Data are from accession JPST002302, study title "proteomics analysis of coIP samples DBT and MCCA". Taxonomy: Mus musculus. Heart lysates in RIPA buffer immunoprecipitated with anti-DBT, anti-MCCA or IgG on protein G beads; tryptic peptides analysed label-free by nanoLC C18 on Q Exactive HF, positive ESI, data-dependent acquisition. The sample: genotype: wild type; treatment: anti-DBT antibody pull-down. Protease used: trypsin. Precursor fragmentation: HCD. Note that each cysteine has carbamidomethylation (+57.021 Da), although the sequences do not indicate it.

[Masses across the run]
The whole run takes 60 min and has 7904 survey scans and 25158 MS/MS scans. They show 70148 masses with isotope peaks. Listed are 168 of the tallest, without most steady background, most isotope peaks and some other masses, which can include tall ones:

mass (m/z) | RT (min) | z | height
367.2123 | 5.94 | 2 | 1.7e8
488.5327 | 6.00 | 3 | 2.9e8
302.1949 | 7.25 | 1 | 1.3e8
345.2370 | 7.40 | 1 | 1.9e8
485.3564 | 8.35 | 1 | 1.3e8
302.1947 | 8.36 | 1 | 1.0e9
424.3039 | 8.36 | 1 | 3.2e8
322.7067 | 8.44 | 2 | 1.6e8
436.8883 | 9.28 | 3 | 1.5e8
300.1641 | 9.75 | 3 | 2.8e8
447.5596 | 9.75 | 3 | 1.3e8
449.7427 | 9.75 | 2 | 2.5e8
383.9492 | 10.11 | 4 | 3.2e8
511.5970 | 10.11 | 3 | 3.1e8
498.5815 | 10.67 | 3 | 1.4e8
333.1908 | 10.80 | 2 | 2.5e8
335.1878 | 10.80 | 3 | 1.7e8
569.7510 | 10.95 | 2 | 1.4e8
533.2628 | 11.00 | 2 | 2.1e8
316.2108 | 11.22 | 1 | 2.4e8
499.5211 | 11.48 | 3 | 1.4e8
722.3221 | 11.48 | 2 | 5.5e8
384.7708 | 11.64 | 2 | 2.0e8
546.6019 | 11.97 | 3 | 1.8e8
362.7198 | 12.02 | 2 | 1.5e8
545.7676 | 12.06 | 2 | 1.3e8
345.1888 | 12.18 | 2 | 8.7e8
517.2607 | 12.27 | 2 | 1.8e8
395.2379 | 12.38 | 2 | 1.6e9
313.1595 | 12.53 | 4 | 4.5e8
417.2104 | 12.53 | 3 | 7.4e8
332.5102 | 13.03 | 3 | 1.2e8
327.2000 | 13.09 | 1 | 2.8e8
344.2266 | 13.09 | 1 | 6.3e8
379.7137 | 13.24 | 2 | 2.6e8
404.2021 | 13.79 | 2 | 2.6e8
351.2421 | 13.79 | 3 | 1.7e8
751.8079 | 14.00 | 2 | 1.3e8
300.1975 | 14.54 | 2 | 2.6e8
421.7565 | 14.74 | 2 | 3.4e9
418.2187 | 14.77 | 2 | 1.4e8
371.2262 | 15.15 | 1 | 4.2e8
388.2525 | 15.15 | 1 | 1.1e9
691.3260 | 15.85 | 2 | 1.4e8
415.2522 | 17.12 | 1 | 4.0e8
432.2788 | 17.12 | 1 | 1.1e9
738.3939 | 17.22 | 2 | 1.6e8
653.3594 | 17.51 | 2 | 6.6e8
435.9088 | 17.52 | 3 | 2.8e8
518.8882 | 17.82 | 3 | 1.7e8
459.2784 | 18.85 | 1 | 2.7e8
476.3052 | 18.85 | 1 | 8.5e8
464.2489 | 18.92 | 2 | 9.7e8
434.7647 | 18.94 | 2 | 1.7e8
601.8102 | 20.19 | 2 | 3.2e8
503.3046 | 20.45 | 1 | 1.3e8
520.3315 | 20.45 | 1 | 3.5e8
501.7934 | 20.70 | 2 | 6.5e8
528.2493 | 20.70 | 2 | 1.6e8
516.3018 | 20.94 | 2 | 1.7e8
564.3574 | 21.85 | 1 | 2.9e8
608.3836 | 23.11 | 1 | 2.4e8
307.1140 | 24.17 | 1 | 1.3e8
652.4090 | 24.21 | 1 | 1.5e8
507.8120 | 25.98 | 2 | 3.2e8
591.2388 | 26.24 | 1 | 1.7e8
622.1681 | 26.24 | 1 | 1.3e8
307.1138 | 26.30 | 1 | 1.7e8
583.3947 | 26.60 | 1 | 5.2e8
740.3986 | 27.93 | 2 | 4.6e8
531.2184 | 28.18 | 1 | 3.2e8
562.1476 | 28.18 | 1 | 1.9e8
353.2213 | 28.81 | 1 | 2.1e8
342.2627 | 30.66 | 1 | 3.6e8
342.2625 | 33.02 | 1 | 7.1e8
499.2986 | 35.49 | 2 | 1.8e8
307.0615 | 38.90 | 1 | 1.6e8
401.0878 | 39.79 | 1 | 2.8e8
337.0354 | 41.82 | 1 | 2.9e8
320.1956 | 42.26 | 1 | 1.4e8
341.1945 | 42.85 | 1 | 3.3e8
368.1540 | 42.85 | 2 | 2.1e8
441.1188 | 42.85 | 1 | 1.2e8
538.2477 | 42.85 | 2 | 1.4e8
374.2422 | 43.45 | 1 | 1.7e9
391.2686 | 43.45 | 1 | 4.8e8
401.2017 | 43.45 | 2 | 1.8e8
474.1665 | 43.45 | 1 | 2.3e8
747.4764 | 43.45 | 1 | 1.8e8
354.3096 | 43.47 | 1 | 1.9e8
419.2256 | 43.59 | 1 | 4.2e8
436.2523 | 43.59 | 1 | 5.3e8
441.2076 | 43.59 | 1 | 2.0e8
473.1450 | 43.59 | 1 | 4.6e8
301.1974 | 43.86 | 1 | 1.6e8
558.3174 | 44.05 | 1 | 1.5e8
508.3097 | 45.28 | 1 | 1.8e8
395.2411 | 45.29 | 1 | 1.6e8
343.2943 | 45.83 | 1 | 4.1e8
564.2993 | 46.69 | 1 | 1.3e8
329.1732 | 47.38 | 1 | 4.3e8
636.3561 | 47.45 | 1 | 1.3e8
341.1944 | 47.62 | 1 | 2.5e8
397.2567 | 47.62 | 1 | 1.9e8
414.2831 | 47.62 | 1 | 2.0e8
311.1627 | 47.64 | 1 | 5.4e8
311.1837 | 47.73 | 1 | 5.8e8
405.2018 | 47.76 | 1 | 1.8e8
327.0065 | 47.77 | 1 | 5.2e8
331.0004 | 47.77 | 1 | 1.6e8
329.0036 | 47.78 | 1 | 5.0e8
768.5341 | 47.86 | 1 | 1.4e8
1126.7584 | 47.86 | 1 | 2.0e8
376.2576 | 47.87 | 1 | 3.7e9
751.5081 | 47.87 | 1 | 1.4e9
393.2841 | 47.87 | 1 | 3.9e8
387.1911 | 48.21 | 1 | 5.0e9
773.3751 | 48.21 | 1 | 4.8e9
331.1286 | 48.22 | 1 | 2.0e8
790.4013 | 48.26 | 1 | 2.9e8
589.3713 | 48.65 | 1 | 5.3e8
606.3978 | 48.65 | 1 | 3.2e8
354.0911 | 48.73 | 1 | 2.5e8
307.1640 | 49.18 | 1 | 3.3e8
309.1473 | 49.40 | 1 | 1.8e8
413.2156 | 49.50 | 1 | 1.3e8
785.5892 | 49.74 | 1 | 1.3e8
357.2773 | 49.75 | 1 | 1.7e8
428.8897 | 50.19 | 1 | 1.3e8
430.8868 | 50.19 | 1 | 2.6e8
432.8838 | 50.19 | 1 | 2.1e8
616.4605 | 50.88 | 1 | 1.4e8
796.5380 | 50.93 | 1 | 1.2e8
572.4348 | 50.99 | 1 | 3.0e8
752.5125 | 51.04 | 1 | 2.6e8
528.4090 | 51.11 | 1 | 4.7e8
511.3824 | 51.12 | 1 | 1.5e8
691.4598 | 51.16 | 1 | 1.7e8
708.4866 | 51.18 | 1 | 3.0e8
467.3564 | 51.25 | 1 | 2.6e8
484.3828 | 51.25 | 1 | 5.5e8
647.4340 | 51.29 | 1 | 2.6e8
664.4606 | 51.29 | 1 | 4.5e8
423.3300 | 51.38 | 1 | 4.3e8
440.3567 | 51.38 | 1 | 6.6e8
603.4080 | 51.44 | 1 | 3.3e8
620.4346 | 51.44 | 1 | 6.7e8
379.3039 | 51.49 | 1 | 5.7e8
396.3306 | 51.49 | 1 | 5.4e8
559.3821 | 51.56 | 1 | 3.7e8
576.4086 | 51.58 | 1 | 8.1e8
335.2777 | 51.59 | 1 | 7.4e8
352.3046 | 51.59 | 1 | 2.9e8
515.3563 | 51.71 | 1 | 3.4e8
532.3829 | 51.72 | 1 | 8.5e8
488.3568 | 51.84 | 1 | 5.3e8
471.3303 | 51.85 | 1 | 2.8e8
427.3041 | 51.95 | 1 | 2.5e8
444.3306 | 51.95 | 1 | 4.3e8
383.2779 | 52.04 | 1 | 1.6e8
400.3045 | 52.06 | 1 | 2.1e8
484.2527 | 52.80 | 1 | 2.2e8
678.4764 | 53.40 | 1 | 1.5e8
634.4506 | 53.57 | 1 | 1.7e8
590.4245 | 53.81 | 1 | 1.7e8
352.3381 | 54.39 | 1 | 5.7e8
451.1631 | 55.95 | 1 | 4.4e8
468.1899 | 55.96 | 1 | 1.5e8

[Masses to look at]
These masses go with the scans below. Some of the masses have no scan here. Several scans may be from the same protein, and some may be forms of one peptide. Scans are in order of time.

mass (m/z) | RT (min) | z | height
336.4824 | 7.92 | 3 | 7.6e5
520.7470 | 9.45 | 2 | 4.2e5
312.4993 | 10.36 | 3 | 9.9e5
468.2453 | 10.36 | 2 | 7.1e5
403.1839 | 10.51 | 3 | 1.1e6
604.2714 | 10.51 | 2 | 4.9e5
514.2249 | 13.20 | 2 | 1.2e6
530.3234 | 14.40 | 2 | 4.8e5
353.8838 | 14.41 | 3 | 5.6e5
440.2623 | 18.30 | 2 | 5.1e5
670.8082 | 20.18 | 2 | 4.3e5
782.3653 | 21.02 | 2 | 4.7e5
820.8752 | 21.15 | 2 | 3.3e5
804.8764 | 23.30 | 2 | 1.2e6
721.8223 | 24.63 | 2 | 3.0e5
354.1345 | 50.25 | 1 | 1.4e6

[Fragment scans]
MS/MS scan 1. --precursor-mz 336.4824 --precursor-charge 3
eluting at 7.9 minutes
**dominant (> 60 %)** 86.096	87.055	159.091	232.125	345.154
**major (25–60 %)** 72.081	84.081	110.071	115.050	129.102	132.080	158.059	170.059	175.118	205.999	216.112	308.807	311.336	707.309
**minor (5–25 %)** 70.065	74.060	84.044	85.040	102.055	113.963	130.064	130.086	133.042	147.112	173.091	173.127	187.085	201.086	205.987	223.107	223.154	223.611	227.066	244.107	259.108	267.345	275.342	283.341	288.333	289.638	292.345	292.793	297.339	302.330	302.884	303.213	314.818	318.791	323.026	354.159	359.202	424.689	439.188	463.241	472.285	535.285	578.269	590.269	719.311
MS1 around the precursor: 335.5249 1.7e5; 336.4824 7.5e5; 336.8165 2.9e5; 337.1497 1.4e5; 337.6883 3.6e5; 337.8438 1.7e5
Peptide matches:
1) GGWEDCKR | 99%
Protein: Trinucleotide repeat-containing gene 6B protein (Tnrc6b, Q8BKI2)
Fragment matches:
  84.044 immonium E-H2O
  84.081 immonium K-NH3
  87.055 a2
  102.055 immonium E
  115.050 b2
  133.042 immonium C(cam)
  159.091 immonium W
  175.118 y1
  223.611 y3-NH3^2+
  232.125 y3^2+
  289.638 y4^2+
  303.213 y2
  345.154 y5-H2O^2+
  354.159 y5^2+
  463.241 y3
  578.269 y4
  707.309 y5

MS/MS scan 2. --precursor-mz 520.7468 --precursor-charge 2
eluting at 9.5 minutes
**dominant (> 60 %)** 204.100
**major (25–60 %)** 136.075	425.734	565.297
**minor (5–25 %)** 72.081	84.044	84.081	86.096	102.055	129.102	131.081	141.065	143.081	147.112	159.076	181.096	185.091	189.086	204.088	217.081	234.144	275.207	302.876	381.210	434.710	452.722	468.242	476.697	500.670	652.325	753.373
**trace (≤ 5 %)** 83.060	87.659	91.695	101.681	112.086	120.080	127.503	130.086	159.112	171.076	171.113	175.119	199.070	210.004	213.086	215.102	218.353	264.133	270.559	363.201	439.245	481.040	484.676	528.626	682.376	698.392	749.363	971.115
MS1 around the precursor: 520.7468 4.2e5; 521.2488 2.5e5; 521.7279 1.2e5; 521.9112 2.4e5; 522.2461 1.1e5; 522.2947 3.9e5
Peptide matches:
1) ASETSPSFSK | 99%
Protein: Ataxin-2 (Atxn2, O70305)
Fragment matches:
  84.044 immonium E-H2O
  84.081 immonium K-NH3
  102.055 immonium E
  120.080 immonium F
  129.102 y1-H2O
  130.086 y1-NH3
  131.081 a2
  141.065 b2-H2O
  147.112 y1
  159.076 b2
  234.144 y2
  363.201 y3-H2O
  381.210 y3
  468.242 y4
  565.297 y5
  652.325 y6
  753.373 y7

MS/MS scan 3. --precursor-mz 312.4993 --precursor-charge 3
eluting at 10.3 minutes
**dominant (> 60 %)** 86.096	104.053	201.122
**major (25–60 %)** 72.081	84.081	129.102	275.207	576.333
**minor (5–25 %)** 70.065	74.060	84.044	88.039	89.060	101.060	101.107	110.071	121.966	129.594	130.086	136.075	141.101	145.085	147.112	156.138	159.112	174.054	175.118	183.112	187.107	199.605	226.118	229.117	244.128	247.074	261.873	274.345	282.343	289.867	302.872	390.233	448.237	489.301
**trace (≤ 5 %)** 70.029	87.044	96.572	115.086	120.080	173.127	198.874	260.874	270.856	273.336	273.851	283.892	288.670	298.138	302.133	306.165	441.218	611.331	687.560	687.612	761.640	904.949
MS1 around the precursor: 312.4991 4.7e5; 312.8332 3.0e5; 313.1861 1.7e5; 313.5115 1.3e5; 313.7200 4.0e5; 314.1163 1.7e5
Peptide matches:
1) MDLSVDKK | 99%
Protein: Trinucleotide repeat-containing gene 6B protein (Tnrc6b, Q8BKI2)
Fragment matches:
  72.081 immonium V
  74.060 y1^2+
  84.081 immonium K-NH3
  86.096 immonium L/I
  88.039 immonium D
  101.107 immonium K
  104.053 immonium M
  129.102 y1-H2O
  129.594 y2-NH3^2+
  130.086 y1-NH3
  147.112 y1
  173.127 internal LS-CO
  183.112 internal LS-H2O
  187.107 y3-NH3^2+
  201.122 internal LS
  229.117 internal DL
  244.128 internal DK
  247.074 b2
  275.207 y2
  288.670 y5^2+
  302.133 internal SVD
  390.233 y3
  489.301 y4
  576.333 y5

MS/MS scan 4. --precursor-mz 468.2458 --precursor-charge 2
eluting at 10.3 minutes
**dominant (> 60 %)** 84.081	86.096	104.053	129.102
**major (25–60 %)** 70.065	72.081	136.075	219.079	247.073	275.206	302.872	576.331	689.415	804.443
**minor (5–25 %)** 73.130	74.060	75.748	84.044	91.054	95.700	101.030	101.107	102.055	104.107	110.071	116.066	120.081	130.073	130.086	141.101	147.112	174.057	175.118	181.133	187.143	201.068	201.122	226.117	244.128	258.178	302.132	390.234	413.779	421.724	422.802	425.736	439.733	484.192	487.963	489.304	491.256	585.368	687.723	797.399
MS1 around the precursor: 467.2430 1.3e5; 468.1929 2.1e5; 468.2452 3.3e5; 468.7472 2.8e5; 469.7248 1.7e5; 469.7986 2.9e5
The same neutral mass as scan 3, in a different charge state and at about the same time. Shared peaks include that scan's b2, y1, y2, y3, y4 and y5.
Peptide matches:
1) MDLSVDKK | 99%
Protein: Trinucleotide repeat-containing gene 6B protein (Tnrc6b, Q8BKI2)
Fragment matches:
  72.081 immonium V
  84.081 immonium K-NH3
  86.096 immonium L/I
  101.107 immonium K
  104.053 immonium M
  129.102 y1-H2O
  130.086 y1-NH3
  147.112 y1
  201.122 internal LS
  219.079 a2
  244.128 internal DK
  247.073 b2
  258.178 y2-NH3
  275.206 y2
  302.132 internal SVD
  390.234 y3
  489.304 y4
  576.331 y5
  689.415 y6
  804.443 y7

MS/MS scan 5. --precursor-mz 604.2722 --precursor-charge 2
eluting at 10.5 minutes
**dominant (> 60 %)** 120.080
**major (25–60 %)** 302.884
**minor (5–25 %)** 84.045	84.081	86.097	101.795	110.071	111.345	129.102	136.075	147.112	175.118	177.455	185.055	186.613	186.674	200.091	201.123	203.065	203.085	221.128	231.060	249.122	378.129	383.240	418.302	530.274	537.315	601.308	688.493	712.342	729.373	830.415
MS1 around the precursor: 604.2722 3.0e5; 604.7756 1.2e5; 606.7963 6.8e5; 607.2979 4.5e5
Peptide matches:
1) DDFTQAM(+15.99)HVK | 99%
Protein: Leucine-rich PPR motif-containing protein, mitochondrial (Lrpprc, Q6PB66)
Fragment matches:
  84.045 immonium Q-NH3
  84.081 immonium K-NH3
  110.071 immonium H
  120.080 immonium F
  129.102 y1-H2O
  147.112 y1
  203.065 a2
  221.128 internal FT-CO
  231.060 b2
  249.122 internal FT
  378.129 b3
  383.240 y3
  530.274 y4
  537.315 y5-CH4SO
  601.308 y5
  712.342 y6-NH3
  729.373 y6
  830.415 y7

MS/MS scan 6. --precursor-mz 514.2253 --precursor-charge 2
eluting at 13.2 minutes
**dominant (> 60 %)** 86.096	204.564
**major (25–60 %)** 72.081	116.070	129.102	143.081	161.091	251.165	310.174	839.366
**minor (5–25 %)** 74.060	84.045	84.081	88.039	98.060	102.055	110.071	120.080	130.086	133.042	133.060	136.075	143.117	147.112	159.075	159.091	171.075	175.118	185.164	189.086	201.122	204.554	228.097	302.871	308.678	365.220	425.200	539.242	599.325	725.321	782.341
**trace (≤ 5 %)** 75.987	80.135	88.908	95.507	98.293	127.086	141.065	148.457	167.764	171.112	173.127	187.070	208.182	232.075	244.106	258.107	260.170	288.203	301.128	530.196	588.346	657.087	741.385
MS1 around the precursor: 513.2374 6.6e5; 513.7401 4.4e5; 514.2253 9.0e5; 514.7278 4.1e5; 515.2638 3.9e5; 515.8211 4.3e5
Peptide matches:
1) STGGWNDYK | 99%
Protein: Trinucleotide repeat-containing gene 6B protein (Tnrc6b, Q8BKI2)
Fragment matches:
  74.060 immonium T
  84.081 immonium K-NH3
  88.039 immonium D
  129.102 y1-H2O
  130.086 y1-NH3
  136.075 immonium Y
  147.112 y1
  159.091 immonium W
  161.091 a2
  171.075 b2-H2O
  189.086 b2
  228.097 b3-H2O
  301.128 internal GGW
  310.174 y2
  425.200 y3
  539.242 y4
  725.321 y5
  782.341 y6
  839.366 y7

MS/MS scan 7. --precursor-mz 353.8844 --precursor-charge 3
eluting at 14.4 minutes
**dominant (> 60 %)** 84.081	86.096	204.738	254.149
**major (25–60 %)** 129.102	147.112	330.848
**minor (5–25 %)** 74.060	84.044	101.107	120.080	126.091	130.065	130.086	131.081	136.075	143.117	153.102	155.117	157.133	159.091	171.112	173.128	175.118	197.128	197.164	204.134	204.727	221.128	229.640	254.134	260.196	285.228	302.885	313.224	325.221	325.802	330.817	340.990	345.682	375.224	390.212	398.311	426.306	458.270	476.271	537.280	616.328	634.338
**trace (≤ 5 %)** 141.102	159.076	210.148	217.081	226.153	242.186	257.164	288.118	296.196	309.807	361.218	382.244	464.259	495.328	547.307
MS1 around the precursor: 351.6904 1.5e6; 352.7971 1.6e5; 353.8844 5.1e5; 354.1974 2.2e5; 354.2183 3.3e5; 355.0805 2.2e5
Peptide matches:
1) KIALSATDLK | 99%
Protein: Myomesin-1 (Myom1, Q62234)
Fragment matches:
  74.060 y1^2+
  84.081 immonium K-NH3
  86.096 immonium L/I
  101.107 a1
  129.102 y1-H2O
  130.086 y1-NH3
  147.112 y1
  242.186 b2
  260.196 y2
  285.228 a3
  288.118 internal ATD
  296.196 b3-NH3
  313.224 b3
  375.224 y3
  398.311 a4
  426.306 b4
  476.271 y4
  495.328 b5-H2O
  547.307 y5
  616.328 y6-H2O
  634.338 y6

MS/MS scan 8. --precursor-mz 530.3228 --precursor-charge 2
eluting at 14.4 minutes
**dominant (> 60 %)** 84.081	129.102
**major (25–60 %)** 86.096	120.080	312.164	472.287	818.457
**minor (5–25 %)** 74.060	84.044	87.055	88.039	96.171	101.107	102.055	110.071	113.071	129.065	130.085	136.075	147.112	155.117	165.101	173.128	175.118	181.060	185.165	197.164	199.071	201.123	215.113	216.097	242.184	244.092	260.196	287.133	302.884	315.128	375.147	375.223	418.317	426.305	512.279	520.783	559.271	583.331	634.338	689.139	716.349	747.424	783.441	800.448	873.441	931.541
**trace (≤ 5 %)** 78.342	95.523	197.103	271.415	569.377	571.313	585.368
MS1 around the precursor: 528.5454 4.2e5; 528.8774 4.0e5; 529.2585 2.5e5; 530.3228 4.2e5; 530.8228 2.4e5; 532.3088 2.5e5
Same neutral mass as scan 7, at another charge and at about the same time. Recurring here: scan 7's b2, b4, y1, y2, y3 and y6.
Peptide matches:
1) KIALSATDLK | 99%
Protein: Myomesin-1 (Myom1, Q62234)
Fragment matches:
  74.060 immonium T
  84.081 immonium K-NH3
  86.096 immonium L/I
  88.039 immonium D
  101.107 a1
  129.102 y1-H2O
  130.085 y1-NH3
  147.112 y1
  242.184 b2
  260.196 y2
  375.147 internal SATD
  375.223 y3
  426.305 b4
  634.338 y6
  747.424 y7
  800.448 b8
  818.457 y8
  931.541 y9

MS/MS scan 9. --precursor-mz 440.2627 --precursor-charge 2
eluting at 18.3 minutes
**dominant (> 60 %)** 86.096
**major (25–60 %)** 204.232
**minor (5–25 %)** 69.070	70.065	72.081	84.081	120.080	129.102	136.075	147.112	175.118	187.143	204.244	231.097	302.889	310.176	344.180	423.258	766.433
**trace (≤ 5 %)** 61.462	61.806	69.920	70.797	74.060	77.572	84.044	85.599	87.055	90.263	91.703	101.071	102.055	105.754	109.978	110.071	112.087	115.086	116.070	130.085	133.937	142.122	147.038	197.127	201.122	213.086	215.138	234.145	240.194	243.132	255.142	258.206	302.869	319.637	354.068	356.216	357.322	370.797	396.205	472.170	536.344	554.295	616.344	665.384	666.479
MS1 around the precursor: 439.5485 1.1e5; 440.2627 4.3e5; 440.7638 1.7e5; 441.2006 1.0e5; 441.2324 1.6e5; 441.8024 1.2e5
Peptide matches:
1) ITELLYK | 99%
Protein: Leucine-rich PPR motif-containing protein, mitochondrial (Lrpprc, Q6PB66)
Fragment matches:
  74.060 immonium T
  84.044 immonium E-H2O
  84.081 immonium K-NH3
  86.096 immonium L/I
  102.055 immonium E
  129.102 y1-H2O
  130.085 y1-NH3
  136.075 immonium Y
  147.112 y1
  187.143 a2
  197.127 b2-H2O
  213.086 internal TE-H2O
  215.138 b2
  231.097 internal TE
  243.132 internal EL
  310.176 y2
  344.180 b3
  356.216 internal ELL
  423.258 y3
  536.344 y4
  665.384 y5
  766.433 y6

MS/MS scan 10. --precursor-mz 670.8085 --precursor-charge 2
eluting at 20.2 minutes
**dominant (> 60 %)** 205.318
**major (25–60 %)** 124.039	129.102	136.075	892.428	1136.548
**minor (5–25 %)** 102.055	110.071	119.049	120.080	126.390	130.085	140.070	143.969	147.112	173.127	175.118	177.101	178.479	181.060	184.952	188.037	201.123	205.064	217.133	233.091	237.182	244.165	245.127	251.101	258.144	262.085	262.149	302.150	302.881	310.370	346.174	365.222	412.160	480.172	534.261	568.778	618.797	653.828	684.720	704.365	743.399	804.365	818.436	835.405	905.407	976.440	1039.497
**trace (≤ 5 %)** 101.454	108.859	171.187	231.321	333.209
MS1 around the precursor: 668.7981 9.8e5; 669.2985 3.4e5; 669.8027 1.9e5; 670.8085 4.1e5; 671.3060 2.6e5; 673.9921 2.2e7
Peptide matches:
1) GM(+15.99)PFGMGLGNTSR | 99%
Protein: Trinucleotide repeat-containing gene 6B protein (Tnrc6b, Q8BKI2)
Fragment matches:
  120.080 immonium F
  175.118 y1
  205.064 b2
  245.127 y2-NH3
  262.149 y2
  302.150 internal PFG
  346.174 y3-NH3
  534.261 y5
  568.778 y11^2+
  704.365 y7
  835.405 y8
  892.428 y9
  1039.497 y10
  1136.548 y11

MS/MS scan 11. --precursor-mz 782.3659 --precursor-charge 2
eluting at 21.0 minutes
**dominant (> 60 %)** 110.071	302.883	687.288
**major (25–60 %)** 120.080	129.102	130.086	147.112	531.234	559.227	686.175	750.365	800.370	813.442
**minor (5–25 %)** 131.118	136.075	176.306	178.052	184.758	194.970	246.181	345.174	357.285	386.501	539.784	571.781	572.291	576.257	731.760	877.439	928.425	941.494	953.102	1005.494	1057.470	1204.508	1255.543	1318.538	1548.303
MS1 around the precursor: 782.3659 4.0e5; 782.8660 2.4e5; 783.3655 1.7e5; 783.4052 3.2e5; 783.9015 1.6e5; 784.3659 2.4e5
Peptide matches:
1) (-17.03)-QYFHQLQEM(+15.99)NVK | 99%
Protein: Leucine-rich PPR motif-containing protein, mitochondrial (Lrpprc, Q6PB66)
Fragment matches:
  110.071 immonium H
  120.080 immonium F
  129.102 y1-H2O
  130.086 y1-NH3
  136.075 immonium Y
  147.112 y1
  246.181 y2
  531.234 a4
  539.784 y9-CH4SO^2+
  559.227 b4
  571.781 y9^2+
  576.257 internal YFHQ
  687.288 b5
  750.365 prec-CH4SO^2+
  800.370 b6
  813.442 y7-CH4SO
  877.439 y7
  928.425 b7
  941.494 y8-CH4SO
  1005.494 y8
  1057.470 b8
  1204.508 b9
  1318.538 b10

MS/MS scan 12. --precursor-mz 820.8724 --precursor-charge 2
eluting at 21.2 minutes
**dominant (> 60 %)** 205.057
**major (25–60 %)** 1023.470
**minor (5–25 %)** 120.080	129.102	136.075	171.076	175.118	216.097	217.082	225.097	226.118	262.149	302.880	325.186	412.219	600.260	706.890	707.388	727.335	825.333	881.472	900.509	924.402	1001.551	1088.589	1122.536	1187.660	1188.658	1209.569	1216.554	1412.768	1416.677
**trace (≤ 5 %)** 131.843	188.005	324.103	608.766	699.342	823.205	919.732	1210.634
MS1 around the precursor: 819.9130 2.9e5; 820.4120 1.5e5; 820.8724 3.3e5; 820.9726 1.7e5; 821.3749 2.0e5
Peptide matches:
1) NTDTSVVVSW(+31.99)EESR | 85%
2) another sequence or form | 15%
Protein: Myomesin-1 (Myom1, Q62234)
Fragment matches:
  175.118 y1
  216.097 b2
  262.149 y2
  600.260 b6-H2O
  825.333 y6
  924.402 y7
  1023.470 y8
  1122.536 y9
  1209.569 y10

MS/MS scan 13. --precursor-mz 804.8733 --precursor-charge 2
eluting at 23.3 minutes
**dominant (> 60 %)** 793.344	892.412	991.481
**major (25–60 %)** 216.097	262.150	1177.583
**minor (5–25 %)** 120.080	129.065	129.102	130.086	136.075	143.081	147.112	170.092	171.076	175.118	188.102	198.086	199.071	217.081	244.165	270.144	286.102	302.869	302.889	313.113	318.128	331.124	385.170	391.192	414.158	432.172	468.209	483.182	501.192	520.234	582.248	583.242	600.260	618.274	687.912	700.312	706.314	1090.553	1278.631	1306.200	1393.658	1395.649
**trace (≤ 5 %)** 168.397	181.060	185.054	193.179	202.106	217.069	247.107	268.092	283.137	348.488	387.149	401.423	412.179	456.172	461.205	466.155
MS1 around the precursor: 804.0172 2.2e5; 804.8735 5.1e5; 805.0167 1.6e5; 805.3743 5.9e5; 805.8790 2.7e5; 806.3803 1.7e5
Relative to scan 12, this peptide measures about 32.00 Da lighter. Shared peaks include scan 12's b2, y1 and y2. Moved by the same mass: that scan's y6 to 793.344, y7 to 892.412, y8 to 991.481, y9 to 1090.553, y10 to 1177.583.
Peptide matches:
1) NTDTSVVVSWEESR | 99%
Protein: Myomesin-1 (Myom1, Q62234)
Fragment matches:
  175.118 y1
  188.102 a2
  198.086 b2-H2O
  199.071 b2-NH3
  216.097 b2
  217.081 internal TD
  262.150 y2
  313.113 b3-H2O
  318.128 internal TDT
  331.124 b3
  391.192 y3
  414.158 b4-H2O
  432.172 b4
  501.192 b5-H2O
  520.234 y4
  600.260 b6-H2O
  618.274 b6
  700.312 b7-NH3
  706.314 y5
  793.344 y6
  892.412 y7
  991.481 y8
  1090.553 y9
  1177.583 y10
  1278.631 y11
  1393.658 y12

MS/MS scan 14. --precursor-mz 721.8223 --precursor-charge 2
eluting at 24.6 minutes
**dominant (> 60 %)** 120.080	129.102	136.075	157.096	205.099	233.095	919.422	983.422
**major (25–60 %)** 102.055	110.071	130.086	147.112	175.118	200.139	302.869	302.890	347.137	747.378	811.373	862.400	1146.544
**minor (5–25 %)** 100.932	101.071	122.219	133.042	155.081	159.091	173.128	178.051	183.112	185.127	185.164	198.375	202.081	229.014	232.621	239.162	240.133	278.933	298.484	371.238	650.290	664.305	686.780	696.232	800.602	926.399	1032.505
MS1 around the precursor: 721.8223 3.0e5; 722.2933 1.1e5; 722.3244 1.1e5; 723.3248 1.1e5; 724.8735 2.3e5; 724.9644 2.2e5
Peptide matches:
1) TMNLGDFNDIM(+15.99)R | 99%
Protein: Trinucleotide repeat-containing gene 6B protein (Tnrc6b, Q8BKI2)
Fragment matches:
  120.080 immonium F
  175.118 y1
  205.099 a2
  233.095 b2
  347.137 b3
  371.238 y3-CH4SO
  664.305 y5
  747.378 y6-CH4SO
  811.373 y6
  862.400 y7-CH4SO
  919.422 y8-CH4SO
  926.399 y7
  983.422 y8
  1032.505 y9-CH4SO
  1146.544 y10-CH4SO

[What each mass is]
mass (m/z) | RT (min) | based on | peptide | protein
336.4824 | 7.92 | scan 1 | GGWEDCKR | Tnrc6b
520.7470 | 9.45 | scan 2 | ASETSPSFSK | Atxn2
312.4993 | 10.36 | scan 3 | MDLSVDKK | Tnrc6b
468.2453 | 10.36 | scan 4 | MDLSVDKK | Tnrc6b
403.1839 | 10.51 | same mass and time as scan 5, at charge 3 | DDFTQAM(+15.99)HVK | Lrpprc
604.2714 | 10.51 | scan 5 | DDFTQAM(+15.99)HVK | Lrpprc
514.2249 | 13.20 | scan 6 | STGGWNDYK | Tnrc6b
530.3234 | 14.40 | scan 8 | KIALSATDLK | Myom1
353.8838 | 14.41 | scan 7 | KIALSATDLK | Myom1
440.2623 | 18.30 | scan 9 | ITELLYK | Lrpprc
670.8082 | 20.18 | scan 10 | GM(+15.99)PFGMGLGNTSR | Tnrc6b
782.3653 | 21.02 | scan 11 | (-17.03)-QYFHQLQEM(+15.99)NVK | Lrpprc
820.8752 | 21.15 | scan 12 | NTDTSVVVSW(+31.99)EESR | Myom1
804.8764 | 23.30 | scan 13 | NTDTSVVVSWEESR | Myom1
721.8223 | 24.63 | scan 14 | TMNLGDFNDIM(+15.99)R | Tnrc6b
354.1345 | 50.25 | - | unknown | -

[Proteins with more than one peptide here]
- Scans 1, 3, 4, 6, 10 and 14: 5 peptides of Trinucleotide repeat-containing gene 6B protein (Tnrc6b, Q8BKI2). These scans cover residues 430-442, 731-739, 832-839, 1117-1124 and 1131-1142 of its 1810 residues.
- Scans 5, 9 and 11: 3 peptides of Leucine-rich PPR motif-containing protein, mitochondrial (Lrpprc, Q6PB66). These scans cover residues 559-565, 605-616 and 1080-1089 of its 1392 residues.
- Scans 7, 8, 12 and 13: 2 peptides of Myomesin-1 (Myom1, Q62234). These scans cover residues 730-743 and 1440-1449 of its 1667 residues.